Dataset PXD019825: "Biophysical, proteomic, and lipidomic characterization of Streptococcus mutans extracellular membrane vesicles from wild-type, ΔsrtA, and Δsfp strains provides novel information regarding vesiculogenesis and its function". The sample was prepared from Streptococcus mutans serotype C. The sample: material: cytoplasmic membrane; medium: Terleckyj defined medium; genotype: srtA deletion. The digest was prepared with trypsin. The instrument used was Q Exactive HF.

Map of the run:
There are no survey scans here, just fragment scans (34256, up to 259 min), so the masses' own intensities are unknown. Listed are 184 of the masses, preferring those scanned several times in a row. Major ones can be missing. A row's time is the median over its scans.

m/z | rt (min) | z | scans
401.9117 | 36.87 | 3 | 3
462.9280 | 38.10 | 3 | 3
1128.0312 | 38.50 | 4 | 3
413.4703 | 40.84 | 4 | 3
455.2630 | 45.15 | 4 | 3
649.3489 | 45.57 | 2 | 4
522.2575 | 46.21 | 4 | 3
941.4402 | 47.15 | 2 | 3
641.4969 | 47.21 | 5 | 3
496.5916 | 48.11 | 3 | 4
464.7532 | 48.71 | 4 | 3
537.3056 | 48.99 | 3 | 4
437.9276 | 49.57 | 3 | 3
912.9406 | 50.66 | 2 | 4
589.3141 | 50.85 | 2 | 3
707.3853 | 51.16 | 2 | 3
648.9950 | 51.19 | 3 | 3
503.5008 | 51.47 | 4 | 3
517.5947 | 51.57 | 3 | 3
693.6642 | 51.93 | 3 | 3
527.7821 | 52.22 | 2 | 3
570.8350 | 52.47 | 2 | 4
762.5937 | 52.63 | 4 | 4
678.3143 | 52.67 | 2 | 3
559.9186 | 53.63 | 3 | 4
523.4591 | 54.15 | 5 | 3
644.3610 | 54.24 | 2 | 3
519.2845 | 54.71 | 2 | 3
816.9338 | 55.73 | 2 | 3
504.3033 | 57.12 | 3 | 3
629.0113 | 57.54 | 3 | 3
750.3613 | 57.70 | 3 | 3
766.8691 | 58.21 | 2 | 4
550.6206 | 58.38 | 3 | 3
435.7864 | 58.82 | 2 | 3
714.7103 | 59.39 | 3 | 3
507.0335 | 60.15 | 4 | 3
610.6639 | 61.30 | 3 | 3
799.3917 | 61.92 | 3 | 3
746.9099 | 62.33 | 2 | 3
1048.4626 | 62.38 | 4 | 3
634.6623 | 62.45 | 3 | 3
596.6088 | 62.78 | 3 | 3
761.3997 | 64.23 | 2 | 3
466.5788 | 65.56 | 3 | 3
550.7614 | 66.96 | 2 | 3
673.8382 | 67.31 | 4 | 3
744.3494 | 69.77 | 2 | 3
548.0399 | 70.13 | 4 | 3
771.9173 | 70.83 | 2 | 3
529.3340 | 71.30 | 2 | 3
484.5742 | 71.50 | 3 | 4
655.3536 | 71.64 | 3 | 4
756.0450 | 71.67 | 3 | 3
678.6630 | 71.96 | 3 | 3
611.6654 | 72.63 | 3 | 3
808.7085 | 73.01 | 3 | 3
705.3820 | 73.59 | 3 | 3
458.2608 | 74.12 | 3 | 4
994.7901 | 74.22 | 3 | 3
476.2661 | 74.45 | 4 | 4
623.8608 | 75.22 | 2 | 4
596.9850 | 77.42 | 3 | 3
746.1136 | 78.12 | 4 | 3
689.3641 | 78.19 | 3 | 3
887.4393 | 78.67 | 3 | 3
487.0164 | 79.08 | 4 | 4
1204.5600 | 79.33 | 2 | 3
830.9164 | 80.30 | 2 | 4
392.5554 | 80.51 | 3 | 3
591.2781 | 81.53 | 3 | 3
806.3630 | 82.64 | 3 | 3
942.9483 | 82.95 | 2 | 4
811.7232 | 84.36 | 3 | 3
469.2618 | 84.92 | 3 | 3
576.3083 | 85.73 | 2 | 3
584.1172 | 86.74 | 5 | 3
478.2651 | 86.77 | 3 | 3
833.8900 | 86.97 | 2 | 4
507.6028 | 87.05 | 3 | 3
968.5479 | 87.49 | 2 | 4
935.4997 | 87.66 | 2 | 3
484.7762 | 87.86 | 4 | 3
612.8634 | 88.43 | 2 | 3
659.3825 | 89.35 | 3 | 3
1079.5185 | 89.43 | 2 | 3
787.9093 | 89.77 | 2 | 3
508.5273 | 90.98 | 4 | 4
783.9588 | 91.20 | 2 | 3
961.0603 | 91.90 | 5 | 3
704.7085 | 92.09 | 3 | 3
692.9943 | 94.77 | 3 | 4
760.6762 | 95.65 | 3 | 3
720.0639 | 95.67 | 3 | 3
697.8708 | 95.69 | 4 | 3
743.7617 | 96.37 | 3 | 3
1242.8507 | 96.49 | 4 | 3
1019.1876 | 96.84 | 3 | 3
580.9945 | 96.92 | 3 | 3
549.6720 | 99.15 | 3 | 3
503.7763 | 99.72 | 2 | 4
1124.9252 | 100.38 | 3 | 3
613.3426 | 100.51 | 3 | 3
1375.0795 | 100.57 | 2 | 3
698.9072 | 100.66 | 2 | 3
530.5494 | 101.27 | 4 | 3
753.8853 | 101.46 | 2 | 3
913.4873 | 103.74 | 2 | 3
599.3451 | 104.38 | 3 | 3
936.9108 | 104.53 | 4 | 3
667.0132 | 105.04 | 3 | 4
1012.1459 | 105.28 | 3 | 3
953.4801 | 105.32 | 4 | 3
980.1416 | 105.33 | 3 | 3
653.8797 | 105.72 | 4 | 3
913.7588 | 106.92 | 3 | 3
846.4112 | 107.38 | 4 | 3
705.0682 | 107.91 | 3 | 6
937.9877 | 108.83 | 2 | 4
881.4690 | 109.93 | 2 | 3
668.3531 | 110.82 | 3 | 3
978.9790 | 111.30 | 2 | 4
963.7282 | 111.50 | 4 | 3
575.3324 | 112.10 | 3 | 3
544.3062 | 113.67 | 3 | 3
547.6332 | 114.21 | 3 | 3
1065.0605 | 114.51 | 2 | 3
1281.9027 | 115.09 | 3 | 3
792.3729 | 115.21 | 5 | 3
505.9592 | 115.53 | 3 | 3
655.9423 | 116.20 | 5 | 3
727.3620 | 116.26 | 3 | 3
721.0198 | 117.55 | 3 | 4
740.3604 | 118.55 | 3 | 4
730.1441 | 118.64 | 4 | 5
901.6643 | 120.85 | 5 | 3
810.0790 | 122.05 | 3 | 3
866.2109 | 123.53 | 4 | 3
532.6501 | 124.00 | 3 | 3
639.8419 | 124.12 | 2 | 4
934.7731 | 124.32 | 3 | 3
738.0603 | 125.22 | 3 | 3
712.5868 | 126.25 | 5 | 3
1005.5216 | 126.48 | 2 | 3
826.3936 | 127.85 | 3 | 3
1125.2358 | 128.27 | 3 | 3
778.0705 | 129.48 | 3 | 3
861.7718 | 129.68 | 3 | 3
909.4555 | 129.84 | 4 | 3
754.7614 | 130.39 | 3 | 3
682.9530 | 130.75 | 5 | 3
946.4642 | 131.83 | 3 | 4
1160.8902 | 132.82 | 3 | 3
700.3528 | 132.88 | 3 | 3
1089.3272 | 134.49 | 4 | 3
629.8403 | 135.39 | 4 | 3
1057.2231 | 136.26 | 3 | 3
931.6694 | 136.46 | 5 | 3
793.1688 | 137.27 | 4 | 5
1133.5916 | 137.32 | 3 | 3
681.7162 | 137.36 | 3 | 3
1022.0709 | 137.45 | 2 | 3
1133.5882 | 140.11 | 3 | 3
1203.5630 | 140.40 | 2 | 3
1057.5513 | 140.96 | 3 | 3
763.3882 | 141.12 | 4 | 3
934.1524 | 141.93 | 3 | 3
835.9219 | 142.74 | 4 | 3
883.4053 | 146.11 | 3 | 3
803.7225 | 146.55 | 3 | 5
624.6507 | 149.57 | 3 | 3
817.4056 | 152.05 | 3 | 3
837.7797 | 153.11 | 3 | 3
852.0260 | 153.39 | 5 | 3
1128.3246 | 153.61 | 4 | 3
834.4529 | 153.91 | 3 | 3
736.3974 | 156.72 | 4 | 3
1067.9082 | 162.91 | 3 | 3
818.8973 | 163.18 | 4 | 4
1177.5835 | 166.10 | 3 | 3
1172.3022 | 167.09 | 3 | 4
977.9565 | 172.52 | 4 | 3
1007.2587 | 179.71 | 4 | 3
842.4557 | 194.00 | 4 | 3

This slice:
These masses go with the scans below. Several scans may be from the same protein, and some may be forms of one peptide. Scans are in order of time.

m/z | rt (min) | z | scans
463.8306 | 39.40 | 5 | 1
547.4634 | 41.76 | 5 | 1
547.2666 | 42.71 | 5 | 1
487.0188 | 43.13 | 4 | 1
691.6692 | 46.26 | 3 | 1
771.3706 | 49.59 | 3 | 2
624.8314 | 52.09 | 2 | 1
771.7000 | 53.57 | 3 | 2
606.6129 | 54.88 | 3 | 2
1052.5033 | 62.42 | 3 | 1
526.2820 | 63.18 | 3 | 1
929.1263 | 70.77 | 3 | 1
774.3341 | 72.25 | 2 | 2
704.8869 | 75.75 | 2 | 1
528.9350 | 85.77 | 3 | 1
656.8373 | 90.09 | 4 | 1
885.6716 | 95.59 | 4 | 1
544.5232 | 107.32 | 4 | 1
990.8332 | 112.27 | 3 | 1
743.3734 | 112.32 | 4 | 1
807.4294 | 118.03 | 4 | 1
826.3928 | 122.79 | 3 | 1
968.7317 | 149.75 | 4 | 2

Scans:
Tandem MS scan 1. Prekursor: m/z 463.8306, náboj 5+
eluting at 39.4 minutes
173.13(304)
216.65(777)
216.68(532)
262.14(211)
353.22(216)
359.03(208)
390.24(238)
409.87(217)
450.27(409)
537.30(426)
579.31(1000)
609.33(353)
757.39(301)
Putative IDs: {"EIKPEMDSDKTVANGYFKDK": "60%"}
Source protein: Zinc ABC transporter substrate-binding protein AdcA (IGS65_001820, A0AAX1K462), if the peptide is right
Ion assignments: y2+ (262.14), b3-H2O+ (353.22), y3+ (390.24), b4-H2O+ (450.27), y4+ (537.30), b5-H2O+ (579.31), y6+ (757.39)

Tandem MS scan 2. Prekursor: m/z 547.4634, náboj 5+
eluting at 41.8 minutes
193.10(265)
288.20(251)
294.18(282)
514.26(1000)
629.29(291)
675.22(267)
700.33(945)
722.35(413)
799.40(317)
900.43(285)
Putative IDs: {"TTDSAGKEIKPEMDSDKTVAN[Deamidated]GYFK": "90%"}
Source protein: Zinc ABC transporter substrate-binding protein AdcA (IGS65_001820, A0AAX1K462)
Ion assignments: y2+ (294.18), y4+ (514.26), y5+ (629.29), y6+ (700.33), y7+ (799.40), y8+ (900.43)

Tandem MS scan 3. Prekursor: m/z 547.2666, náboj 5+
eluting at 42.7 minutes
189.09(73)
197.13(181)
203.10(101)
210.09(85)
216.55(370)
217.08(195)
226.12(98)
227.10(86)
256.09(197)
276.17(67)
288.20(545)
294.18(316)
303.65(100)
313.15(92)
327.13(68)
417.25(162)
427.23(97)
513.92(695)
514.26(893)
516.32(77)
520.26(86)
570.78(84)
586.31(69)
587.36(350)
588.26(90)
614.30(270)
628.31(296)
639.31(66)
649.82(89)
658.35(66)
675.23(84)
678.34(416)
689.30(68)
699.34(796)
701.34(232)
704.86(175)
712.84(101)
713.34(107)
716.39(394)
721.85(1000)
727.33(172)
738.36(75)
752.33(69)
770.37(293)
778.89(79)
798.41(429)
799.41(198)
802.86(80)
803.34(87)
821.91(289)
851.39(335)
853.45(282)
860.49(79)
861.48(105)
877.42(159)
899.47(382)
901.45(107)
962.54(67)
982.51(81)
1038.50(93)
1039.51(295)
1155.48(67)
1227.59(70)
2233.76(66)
Compared with scan 2, this peptide measures about 0.98 Da lighter. Shared peaks include that scan's y2+. Moved by the same mass: that scan's y5+ to 628.31, y6+ to 699.34, y7+ to 798.41.
Putative IDs: {"TTDSAGKEIKPEMDSDKTVANGYFK": "90%"}
Source protein: Zinc ABC transporter substrate-binding protein AdcA (IGS65_001820, A0AAX1K462)
Ion assignments: b2+ (203.10), y2-H2O+ (276.17), y2+ (294.18), y5+ (628.31), internal PEMDSD (675.23), y6+ (699.34), y7+ (798.41), y14++ (802.86), y15++ (851.39), y8+ (899.47)

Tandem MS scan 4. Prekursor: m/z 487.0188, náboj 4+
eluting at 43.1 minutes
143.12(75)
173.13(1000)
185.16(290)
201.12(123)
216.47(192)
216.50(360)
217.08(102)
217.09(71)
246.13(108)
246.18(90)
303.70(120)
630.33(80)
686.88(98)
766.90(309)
Putative IDs: {"SIIVC[Carbamidomethyl]LSGRGDKDVAQVK": "90%"}
Source protein: Tryptophan synthase beta chain (trpB, Q8DVF3)
Ion assignments: a2+ (173.13), b2+ (201.12), y2+ (246.18), y12++ (630.33), y13++ (686.88), y14++ (766.90)

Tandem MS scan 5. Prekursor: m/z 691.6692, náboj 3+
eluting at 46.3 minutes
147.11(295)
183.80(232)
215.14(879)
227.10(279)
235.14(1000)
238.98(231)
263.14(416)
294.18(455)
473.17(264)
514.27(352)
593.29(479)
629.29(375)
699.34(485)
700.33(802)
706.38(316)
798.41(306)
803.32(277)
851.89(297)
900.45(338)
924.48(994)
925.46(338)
Against scan 2, the neutral mass is about 660.29 Da lighter. The peaks in common include that scan's y2+, y4+, y5+, y6+ and y8+.
Putative IDs: {"EIKPEMDSDKTVAN[Deamidated]GYFK": "90%"}
Source protein: Zinc ABC transporter substrate-binding protein AdcA (IGS65_001820, A0AAX1K462)
Ion assignments: y1+ (147.11), a2+ (215.14), internal PE (227.10), y2+ (294.18), internal PEMD (473.17), y4+ (514.27), y5+ (629.29), y6+ (700.33), y15++ (851.89), y8+ (900.45)

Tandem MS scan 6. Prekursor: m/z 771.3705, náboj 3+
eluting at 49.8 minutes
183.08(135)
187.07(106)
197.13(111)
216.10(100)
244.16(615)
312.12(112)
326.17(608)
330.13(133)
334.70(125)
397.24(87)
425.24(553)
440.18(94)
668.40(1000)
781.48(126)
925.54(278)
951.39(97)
Putative IDs: {"EAEQSQNQAGETNGSIPVEVPK": "60%"}
Source protein: Cell surface antigen I/II (spaP, P23504), if the peptide is right
Ion assignments: b2-H2O+ (183.08), internal GE (187.07), internal PV (197.13), internal QS (216.10), y2+ (244.16), b3-H2O+ (312.12), internal PVE (326.17), y6++ (334.70), internal SIPV (397.24), internal PVEV (425.24), b4-H2O+ (440.18), y6+ (668.40), y7+ (781.48), y9+ (925.54)

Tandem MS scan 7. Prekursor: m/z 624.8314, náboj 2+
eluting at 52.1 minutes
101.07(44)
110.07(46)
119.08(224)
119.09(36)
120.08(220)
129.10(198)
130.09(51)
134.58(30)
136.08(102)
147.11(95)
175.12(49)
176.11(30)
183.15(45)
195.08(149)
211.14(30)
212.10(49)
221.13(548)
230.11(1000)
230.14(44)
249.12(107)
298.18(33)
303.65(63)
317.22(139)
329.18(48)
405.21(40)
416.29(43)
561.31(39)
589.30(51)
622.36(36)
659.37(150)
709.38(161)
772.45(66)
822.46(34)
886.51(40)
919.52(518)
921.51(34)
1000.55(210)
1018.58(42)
Putative IDs: no confident match

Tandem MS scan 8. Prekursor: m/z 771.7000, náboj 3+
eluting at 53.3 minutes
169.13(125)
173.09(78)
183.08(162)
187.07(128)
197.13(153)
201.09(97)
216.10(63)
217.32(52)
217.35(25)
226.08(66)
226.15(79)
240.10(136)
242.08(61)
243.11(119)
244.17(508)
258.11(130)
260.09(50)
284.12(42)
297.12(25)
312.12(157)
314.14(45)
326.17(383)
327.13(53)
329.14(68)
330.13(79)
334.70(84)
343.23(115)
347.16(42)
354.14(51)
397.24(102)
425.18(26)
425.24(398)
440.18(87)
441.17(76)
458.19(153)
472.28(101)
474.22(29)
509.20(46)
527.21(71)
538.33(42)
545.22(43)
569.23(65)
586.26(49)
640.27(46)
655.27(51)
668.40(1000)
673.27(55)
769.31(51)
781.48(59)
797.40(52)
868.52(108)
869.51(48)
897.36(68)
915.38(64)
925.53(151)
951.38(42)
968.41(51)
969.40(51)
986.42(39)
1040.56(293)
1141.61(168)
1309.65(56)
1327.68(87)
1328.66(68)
Putative IDs: {"EAEQSQNQAGETN[Deamidated]GSIPVEVPK": "99%"}
Source protein: Cell surface antigen I/II (spaP, P23504)
Ion assignments: internal PV-CO (169.13), a2+ (173.09), b2-H2O+ (183.08), internal GE (187.07), internal PV (197.13), b2+ (201.09), internal QS (216.10), y2-H2O+ (226.15), internal EQ-H2O (240.10), internal N[Deamidated]GS-H2O (242.08), internal QN (243.11), y2+ (244.17), internal EQ (258.11), internal N[Deamidated]GS (260.09), b3-H2O+ (312.12), internal NQA (314.14), internal PVE (326.17), internal AEQ (329.14), b3+ (330.13), y6++ (334.70), y3+ (343.23), internal SIPV (397.24), internal PVEV (425.24), b4-H2O+ (440.18), b4+ (458.19), y4+ (472.28), b5-H2O+ (527.21), b5+ (545.22), b6-H2O+ (655.27), y6+ (668.40), b6+ (673.27), b7-H2O+ (769.31), y7+ (781.48), y8+ (868.52), b8-H2O+ (897.36), b8+ (915.38), y9+ (925.53), b9-H2O+ (968.41), b9-NH3+ (969.40), b9+ (986.42), y10+ (1040.56), y11+ (1141.61), y13-H2O+ (1309.65), y13+ (1327.68)

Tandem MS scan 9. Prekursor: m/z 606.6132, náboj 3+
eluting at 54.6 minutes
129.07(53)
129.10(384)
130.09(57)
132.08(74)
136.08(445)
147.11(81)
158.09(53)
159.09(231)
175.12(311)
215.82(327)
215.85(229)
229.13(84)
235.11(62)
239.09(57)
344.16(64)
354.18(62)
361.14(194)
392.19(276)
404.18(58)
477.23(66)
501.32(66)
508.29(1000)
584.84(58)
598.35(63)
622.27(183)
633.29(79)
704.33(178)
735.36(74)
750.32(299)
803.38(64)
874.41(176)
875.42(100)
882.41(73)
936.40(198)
Putative IDs: {"AEHFHLFWGSESQDK": "90%"}
Source protein: Zinc ABC transporter substrate-binding protein AdcA (IGS65_001820, A0AAX1K462)
Ion assignments: y1-H2O+ (129.10), y1-NH3+ (130.09), y1+ (147.11), imm W (159.09), y4+ (477.23), b5+ (622.27), b6+ (735.36), y7+ (750.32), y8+ (936.40)

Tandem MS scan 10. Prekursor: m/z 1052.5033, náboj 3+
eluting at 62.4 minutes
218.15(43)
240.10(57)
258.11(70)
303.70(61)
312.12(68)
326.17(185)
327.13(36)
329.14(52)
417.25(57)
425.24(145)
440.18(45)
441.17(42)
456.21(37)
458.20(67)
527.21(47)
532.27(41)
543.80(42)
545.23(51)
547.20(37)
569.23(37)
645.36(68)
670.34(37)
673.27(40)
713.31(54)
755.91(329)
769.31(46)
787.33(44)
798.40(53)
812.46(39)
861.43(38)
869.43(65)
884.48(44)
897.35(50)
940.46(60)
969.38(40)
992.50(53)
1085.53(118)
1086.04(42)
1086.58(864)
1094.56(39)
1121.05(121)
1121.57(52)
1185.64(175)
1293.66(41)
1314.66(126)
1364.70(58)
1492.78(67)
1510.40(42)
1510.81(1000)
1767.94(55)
Compared with scan 8, the neutral mass is about 842.41 Da heavier. The peaks in common include scan 8's b4+, b5+ and b6+. Moved by the same mass, divided by the ion's charge: that scan's y2+ to 1086.58 (y10+ here), y3+ to 1185.64 (y11+ here), y6+ to 1510.81 (y14+ here), y6++ to 755.91 (y14++ here), y9+ to 1767.94 (y17+ here).
Putative IDs: {"EAEQSQNQAGETN[Deamidated]GSIPVEVPKTDLDQAAK": "95%"}
Source protein: Cell surface antigen I/II (spaP, P23504)
Ion assignments: y2+ (218.15), internal EQ-H2O (240.10), internal EQ (258.11), b3-H2O+ (312.12), internal PVE (326.17), internal AEQ (329.14), y4+ (417.25), internal PVEV (425.24), b4-H2O+ (440.18), b4+ (458.20), b5-H2O+ (527.21), y5+ (532.27), y10++ (543.80), b5+ (545.23), y6+ (645.36), internal PKTDLD (670.34), b6+ (673.27), y14++ (755.91), b7-H2O+ (769.31), b7+ (787.33), y15++ (812.46), y8+ (861.43), y17++ (884.48), b9-NH3+ (969.38), y19++ (992.50), y21++ (1085.53), y10+ (1086.58), y22++ (1121.05), y11+ (1185.64), y14-H2O+ (1492.78), y14+ (1510.81), y17+ (1767.94)

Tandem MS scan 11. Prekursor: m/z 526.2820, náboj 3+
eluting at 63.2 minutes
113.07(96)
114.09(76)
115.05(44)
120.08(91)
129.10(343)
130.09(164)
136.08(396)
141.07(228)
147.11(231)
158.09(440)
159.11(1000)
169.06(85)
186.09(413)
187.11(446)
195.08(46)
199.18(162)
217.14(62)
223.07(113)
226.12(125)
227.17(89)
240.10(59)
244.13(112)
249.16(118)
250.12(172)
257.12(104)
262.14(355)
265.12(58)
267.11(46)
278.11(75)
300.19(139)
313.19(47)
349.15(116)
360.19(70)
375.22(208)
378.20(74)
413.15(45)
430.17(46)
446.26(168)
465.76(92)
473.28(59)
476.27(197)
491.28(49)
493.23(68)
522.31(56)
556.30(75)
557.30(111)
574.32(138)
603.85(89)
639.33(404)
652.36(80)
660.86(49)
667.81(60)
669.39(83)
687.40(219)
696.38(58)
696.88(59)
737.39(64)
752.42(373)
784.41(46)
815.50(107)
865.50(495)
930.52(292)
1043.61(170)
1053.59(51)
Putative IDs: {"NAANYIDKLQALDK": "99%"}
Source protein: Zinc ABC transporter substrate-binding protein AdcA (IGS65_001820, A0AAX1K462)
Ion assignments: y1-H2O+ (129.10), y1-NH3+ (130.09), imm Y (136.08), y1+ (147.11), a2+ (158.09), b2-NH3+ (169.06), b2+ (186.09), b3-NH3+ (240.10), y2-H2O+ (244.13), internal NY-CO (250.12), b3+ (257.12), y2+ (262.14), internal NY (278.11), internal LQA (313.19), internal ANY (349.15), y3+ (375.22), y4+ (446.26), y8++ (465.76), y9++ (522.31), y5-H2O+ (556.30), y5-NH3+ (557.30), y5+ (574.32), y11++ (660.86), y6-H2O+ (669.39), y6+ (687.40), y12++ (696.38), y12++ M+1 (696.88), y7+ (815.50), y8+ (930.52), y9+ (1043.61)
Another precursor seems to contribute: SVLLYTLDK, charge 2, m/z 526.31; its peaks: b2+ (187.11), b3+ (300.19), y4+ (476.27), y5+ (639.33), y6+ (752.42), y7+ (865.50)

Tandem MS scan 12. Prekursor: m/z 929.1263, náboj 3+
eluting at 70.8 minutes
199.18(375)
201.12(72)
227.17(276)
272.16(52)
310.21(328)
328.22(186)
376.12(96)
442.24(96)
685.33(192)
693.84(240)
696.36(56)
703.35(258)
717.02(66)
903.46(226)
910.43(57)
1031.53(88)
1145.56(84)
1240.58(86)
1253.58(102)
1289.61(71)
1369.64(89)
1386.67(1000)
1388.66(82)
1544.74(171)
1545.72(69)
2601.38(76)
Putative IDs: {"LLTVAGNSANNWGTPGSNGATVNFTGHK": "90%"}
Source protein: Adhesin (IGS65_004350, A0AAX1K4J4)
Ion assignments: a2+ (199.18), internal TV (201.12), b2+ (227.17), internal TVA (272.16), b3-H2O+ (310.21), b3+ (328.22), y4+ (442.24), y6-H2O+ (685.33), y14++ (693.84), y6+ (703.35), y8+ (903.46), y10+ (1031.53), y11+ (1145.56), y13+ (1289.61), y14-NH3+ (1369.64), y14+ (1386.67), y16+ (1544.74)

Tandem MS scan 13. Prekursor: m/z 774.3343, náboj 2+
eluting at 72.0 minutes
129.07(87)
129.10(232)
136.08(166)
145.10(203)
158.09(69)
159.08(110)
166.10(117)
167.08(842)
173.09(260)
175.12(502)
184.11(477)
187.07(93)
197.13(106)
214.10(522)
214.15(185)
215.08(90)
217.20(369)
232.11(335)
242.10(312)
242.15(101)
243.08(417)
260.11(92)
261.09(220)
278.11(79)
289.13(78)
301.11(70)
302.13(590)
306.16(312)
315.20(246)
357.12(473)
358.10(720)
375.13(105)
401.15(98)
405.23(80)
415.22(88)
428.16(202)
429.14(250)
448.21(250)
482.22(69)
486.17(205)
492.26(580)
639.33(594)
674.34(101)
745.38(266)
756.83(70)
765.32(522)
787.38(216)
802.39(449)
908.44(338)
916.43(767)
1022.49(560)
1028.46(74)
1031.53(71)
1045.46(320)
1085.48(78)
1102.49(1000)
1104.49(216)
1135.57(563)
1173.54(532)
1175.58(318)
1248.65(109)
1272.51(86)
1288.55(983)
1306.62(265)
Putative IDs: {"QMDAGENYFSVMR": "99%"}
Source protein: Zinc ABC transporter substrate-binding protein AdcA (IGS65_001820, A0AAX1K462)
Ion assignments: internal AG (129.07), imm Y (136.08), y1-NH3+ (158.09), internal DA-CO (159.08), y1+ (175.12), internal DA (187.07), a2+ (232.11), b2-H2O+ (242.10), b2-NH3+ (243.08), b2+ (260.11), internal NY (278.11), y2-NH3+ (289.13), internal GEN (301.11), y2+ (306.16), b3-H2O+ (357.12), b3-NH3+ (358.10), b3+ (375.13), y3+ (405.23), b4-H2O+ (428.16), b4-NH3+ (429.14), b5-NH3+ (486.17), y4+ (492.26), y5+ (639.33), parent-H2O++ (765.32), y6+ (802.39), y7+ (916.43), y8-NH3+ (1028.46), y8+ (1045.46), y9-NH3+ (1085.48), y9+ (1102.49), y10+ (1173.54), y11+ (1288.55)

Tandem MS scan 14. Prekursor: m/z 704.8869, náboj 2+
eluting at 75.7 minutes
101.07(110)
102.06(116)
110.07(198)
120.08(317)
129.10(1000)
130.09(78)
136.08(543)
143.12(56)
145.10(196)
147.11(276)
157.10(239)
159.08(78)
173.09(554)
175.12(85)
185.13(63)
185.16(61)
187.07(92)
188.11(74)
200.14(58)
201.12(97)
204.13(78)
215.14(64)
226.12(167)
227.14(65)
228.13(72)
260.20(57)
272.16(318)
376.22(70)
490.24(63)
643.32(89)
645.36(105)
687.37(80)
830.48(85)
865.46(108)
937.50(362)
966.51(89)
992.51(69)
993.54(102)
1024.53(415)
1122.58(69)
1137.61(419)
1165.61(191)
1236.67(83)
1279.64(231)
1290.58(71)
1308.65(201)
Putative IDs: {"TAVLSPLESLTQK + a sodium ion in place of a proton (+21.982 Da) (site open)": "90%"}
Source protein: Zinc ABC transporter substrate-binding protein AdcA (IGS65_001820, A0AAX1K462)
Ion assignments: imm Q (101.07), y1-H2O+ (129.10), y1-NH3+ (130.09), a2+ (145.10), y1+ (147.11), b2+ (173.09), b3+ (272.16), y3+ (376.22), y12-H2O++ (645.36), y8+ (937.50), y9+ (1024.53), y10+ (1137.61), y11+ (1236.67)

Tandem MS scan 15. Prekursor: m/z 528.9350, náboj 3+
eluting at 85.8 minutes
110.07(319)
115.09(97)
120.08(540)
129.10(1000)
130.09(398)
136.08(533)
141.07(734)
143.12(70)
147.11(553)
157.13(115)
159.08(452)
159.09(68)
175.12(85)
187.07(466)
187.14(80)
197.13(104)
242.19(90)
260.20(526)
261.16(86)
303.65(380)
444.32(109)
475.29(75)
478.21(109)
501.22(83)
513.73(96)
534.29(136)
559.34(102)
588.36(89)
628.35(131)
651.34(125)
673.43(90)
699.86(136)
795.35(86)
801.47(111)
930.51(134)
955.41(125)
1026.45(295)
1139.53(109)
Putative IDs: {"ADPSFHEELDALLK": "99%"}
Source protein: Tryptophan synthase beta chain (trpB, Q8DVF3)
Ion assignments: imm H (110.07), imm F (120.08), y1-H2O+ (129.10), y1-NH3+ (130.09), y1+ (147.11), a2+ (159.08), b2+ (187.07), y3++ (187.14), y2-H2O+ (242.19), y2+ (260.20), y4+ (444.32), b9++ (513.73), y9++ (534.29), y5+ (559.34), y11++ (651.34), y12++ (699.86), y7+ (801.47), y8+ (930.51), b9+ (1026.45)

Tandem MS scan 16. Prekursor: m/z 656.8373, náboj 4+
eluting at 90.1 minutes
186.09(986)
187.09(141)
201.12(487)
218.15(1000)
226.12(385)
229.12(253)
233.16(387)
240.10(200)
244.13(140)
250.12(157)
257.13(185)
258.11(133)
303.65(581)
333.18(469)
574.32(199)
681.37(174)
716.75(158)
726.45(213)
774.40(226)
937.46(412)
Putative IDs: {"NAANYIDKLQALDKEYAEGLAN[Deamidated]AK": "90%"}
Source protein: Zinc ABC transporter substrate-binding protein AdcA (IGS65_001820, A0AAX1K462)
Ion assignments: b2+ (186.09), b2+ M+1 (187.09), y2-NH3+ (201.12), y2+ (218.15), internal ID (229.12), b3-NH3+ (240.10), internal DK (244.13), b3+ (257.13), internal AEG (258.11), y3+ (333.18), y6+ (574.32), y8+ (774.40), y9+ (937.46)

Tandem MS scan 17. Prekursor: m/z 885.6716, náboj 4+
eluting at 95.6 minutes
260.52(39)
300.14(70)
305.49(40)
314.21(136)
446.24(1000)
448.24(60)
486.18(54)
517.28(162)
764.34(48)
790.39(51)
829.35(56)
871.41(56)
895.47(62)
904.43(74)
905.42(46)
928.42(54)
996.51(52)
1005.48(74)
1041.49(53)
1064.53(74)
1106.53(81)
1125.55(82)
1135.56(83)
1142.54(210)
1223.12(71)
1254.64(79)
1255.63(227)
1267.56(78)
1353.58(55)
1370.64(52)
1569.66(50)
Putative IDs: unassigned
Part of the spectrum fits: TIVFNTNHDVLDGTETVISGASC[Carbamidomethyl]TTNC[Carbamidomethyl]LAPMAK, charge 4, m/z 885.17; its peaks: b3+ (314.21), y4+ (446.24), y5+ (517.28), y7+ (790.39), y8+ (904.43), y9+ (1005.48), y10+ (1106.53)

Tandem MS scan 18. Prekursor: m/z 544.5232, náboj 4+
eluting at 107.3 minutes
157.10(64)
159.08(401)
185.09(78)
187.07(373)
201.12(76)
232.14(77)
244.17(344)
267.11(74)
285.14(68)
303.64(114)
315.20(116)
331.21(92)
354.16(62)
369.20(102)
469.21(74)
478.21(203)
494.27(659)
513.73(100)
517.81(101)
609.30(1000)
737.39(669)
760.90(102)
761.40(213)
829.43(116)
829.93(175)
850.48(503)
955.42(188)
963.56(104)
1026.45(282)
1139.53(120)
Compared with scan 15, the neutral mass is about 590.28 Da heavier. The peaks in common include that scan's b2+, b9+ and b9++. Shifted by that mass, divided by the ion's charge: scan 15's y1+ to 737.39 (y6+ here), y2+ to 850.48 (y7+ here), y9++ to 829.43 (y14++ here).
Putative IDs: {"ADPSFHEELDALLKDYVGR": "99%"}
Source protein: Tryptophan synthase beta chain (trpB, Q8DVF3)
Ion assignments: internal VG (157.10), a2+ (159.08), internal PS (185.09), b2+ (187.07), y2+ (232.14), internal HE (267.11), internal FH (285.14), y3+ (331.21), y6++ (369.20), y4+ (494.27), b9++ (513.73), y9++ (517.81), y5+ (609.30), y6+ (737.39), y13++ (760.90), y14++ (829.43), y14++ M+1 (829.93), y7+ (850.48), y8+ (963.56), b9+ (1026.45)

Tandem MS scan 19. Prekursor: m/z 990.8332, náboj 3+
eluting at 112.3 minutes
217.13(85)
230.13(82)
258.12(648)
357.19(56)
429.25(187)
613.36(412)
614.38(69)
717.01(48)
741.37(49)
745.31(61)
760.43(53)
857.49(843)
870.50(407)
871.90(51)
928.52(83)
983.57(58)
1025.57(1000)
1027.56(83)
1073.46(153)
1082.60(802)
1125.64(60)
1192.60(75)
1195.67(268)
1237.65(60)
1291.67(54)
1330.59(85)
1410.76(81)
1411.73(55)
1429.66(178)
Putative IDs: {"AWVTNIEDTHYVMGSALGPAPFPEIVR": "90%"}
Source protein: Tryptophan synthase beta chain (trpB, Q8DVF3)
Ion assignments: a2+ (230.13), b2+ (258.12), b3+ (357.19), y7++ (429.25), y5+ (613.36), y6+ (760.43), y7+ (857.49), y8+ (928.52), y9+ (1025.57), y10+ (1082.60), y11+ (1195.67), b11+ (1330.59), y14+ (1410.76), b12+ (1429.66)

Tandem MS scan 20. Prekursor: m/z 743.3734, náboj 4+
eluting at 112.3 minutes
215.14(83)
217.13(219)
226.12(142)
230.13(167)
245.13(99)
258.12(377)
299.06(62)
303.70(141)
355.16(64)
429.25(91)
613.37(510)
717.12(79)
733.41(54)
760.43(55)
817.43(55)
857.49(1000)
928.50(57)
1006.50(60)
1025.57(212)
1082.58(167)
The same neutral mass as scan 19, in a different charge state and at about the same time. The peaks in common include scan 19's b2+, y5+, y6+, y7+, y7++, y9+ and y10+.
Putative IDs: {"AWVTNIEDTHYVMGSALGPAPFPEIVR": "60%"}
Source protein: Tryptophan synthase beta chain (trpB, Q8DVF3), if the peptide is right
Ion assignments: internal PF-CO (217.13), internal GPA (226.12), a2+ (230.13), internal PF (245.13), b2+ (258.12), y7++ (429.25), y5+ (613.37), y6+ (760.43), y7+ (857.49), y9+ (1025.57), y10+ (1082.58)

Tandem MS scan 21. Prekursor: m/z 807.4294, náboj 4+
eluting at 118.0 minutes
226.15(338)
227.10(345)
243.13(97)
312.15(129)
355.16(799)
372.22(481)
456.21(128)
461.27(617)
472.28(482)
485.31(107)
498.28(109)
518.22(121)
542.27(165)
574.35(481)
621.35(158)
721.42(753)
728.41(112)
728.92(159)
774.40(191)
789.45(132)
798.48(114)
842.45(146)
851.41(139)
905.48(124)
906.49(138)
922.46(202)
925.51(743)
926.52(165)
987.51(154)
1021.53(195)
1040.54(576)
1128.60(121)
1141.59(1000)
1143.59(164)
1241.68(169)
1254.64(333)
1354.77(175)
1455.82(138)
Putative IDs: {"KKDIVVDGC[Carbamidomethyl]LLITPEQYLTDGFFISQVK": "99%"}
Source protein: 16S rRNA (cytosine(967)-C(5))-methyltransferase (rsmB, A0AAX1K0Y0)
Ion assignments: internal PE (227.10), internal PEQ (355.16), b3+ (372.22), internal TPEQ (456.21), y4+ (461.27), b4+ (485.31), internal PEQY (518.22), y5+ (574.35), b11++ (621.35), y6+ (721.42), b13++ (728.41), b13++ M+1 (728.92), b7+ (798.48), b16++ (905.48), y8+ (925.51), y9+ (1040.54), b10+ (1128.60), y10+ (1141.59), b11+ (1241.68), b12+ (1354.77), b13+ (1455.82)

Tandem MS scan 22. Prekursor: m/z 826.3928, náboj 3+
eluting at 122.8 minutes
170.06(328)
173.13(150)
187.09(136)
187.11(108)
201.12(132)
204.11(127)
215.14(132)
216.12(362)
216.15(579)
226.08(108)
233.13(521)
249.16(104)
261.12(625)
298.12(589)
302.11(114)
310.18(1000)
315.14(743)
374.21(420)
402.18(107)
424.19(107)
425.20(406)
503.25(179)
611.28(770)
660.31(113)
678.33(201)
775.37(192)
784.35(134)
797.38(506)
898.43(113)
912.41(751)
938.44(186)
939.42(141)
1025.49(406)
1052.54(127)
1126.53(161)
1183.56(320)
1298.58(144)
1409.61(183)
Putative IDs: {"WQSIYPYLENGTLDSVWDYK": "99%"}
Source protein: Zinc ABC transporter substrate-binding protein AdcA (IGS65_001820, A0AAX1K462)
Ion assignments: internal SI-CO (173.13), internal SV (187.11), internal SI (201.12), internal TL (215.14), internal YP-CO (233.13), internal YP (261.12), b2-NH3+ (298.12), internal WD (302.11), y2+ (310.18), b2+ (315.14), internal IYP (374.21), b3+ (402.18), internal YPY (424.19), y3+ (425.20), y4+ (611.28), b5-H2O+ (660.31), b5+ (678.33), b6+ (775.37), y6+ (797.38), y7+ (912.41), b7+ (938.44), y8+ (1025.49), y9+ (1126.53), y10+ (1183.56), y12-NH3+ (1409.61)

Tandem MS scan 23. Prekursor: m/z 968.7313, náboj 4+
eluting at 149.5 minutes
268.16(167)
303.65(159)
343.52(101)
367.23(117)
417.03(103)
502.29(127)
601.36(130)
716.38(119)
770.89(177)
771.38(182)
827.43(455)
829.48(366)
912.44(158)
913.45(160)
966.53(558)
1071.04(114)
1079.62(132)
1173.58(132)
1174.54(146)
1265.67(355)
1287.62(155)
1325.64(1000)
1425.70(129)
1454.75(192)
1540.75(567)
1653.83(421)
Putative IDs: no peptide assigned
Part of the spectrum fits: LAEEDPTFRVETNVETGETVISGMGELHLDVLVDR, charge 4, m/z 968.48; its peaks: y5+ (601.36), y7+ (829.48), y8+ (966.53), y9+ (1079.62), b11+ (1287.62)

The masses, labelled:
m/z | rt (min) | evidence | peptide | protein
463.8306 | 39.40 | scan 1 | EIKPEMDSDKTVANGYFKDK (uncertain) | Zinc ABC transporter substrate-binding protein AdcA (A0AAX1K462), if the peptide is right
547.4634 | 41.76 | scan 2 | TTDSAGKEIKPEMDSDKTVAN[Deamidated]GYFK | Zinc ABC transporter substrate-binding protein AdcA (A0AAX1K462)
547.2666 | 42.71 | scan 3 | TTDSAGKEIKPEMDSDKTVANGYFK | Zinc ABC transporter substrate-binding protein AdcA (A0AAX1K462)
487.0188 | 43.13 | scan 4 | SIIVC[Carbamidomethyl]LSGRGDKDVAQVK | trpB
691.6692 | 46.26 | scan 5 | EIKPEMDSDKTVAN[Deamidated]GYFK | Zinc ABC transporter substrate-binding protein AdcA (A0AAX1K462)
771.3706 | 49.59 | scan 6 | EAEQSQNQAGETNGSIPVEVPK (uncertain) | spaP, if the peptide is right
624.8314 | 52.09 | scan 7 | unknown | -
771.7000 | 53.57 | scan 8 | EAEQSQNQAGETN[Deamidated]GSIPVEVPK | spaP
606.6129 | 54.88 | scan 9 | AEHFHLFWGSESQDK | Zinc ABC transporter substrate-binding protein AdcA (A0AAX1K462)
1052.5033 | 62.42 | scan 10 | EAEQSQNQAGETN[Deamidated]GSIPVEVPKTDLDQAAK | spaP
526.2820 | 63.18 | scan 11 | NAANYIDKLQALDK | Zinc ABC transporter substrate-binding protein AdcA (A0AAX1K462)
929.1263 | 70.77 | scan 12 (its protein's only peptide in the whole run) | LLTVAGNSANNWGTPGSNGATVNFTGHK | Adhesin (A0AAX1K4J4) (rests on one peptide)
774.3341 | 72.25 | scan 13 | QMDAGENYFSVMR | Zinc ABC transporter substrate-binding protein AdcA (A0AAX1K462)
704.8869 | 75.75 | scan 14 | TAVLSPLESLTQK + a sodium ion in place of a proton (+21.982 Da) (site open) | Zinc ABC transporter substrate-binding protein AdcA (A0AAX1K462)
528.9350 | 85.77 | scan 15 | ADPSFHEELDALLK | trpB
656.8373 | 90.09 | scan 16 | NAANYIDKLQALDKEYAEGLAN[Deamidated]AK | Zinc ABC transporter substrate-binding protein AdcA (A0AAX1K462)
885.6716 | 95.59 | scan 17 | unknown | -
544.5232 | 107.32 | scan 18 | ADPSFHEELDALLKDYVGR | trpB
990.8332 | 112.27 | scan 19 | AWVTNIEDTHYVMGSALGPAPFPEIVR | trpB
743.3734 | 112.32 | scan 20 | AWVTNIEDTHYVMGSALGPAPFPEIVR (uncertain) | trpB, if the peptide is right
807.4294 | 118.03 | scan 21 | KKDIVVDGC[Carbamidomethyl]LLITPEQYLTDGFFISQVK | rsmB
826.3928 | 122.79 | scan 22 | WQSIYPYLENGTLDSVWDYK | Zinc ABC transporter substrate-binding protein AdcA (A0AAX1K462)
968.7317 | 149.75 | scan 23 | unknown | -

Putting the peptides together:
- Scans 2, 3, 5, 9, 11, 13, 14, 16 and 22: 8 peptides of Zinc ABC transporter substrate-binding protein AdcA (IGS65_001820, A0AAX1K462). These scans cover residues 176-199, 275-300, 309-333, 349-368 and 463-477 of its 505 residues. Scan 1 may belong here too.
- Scans 4, 15, 18 and 19: 4 peptides of Tryptophan synthase beta chain (trpB, Q8DVF3). These scans cover residues 40-58, 180-206 and 375-392 of its 403 residues. Scan 20 may belong here too.
- Scans 8 and 10: 2 peptides of Cell surface antigen I/II (spaP, P23504). These scans cover residues 73-102 of its 1562 residues. Scan 6 may belong here too.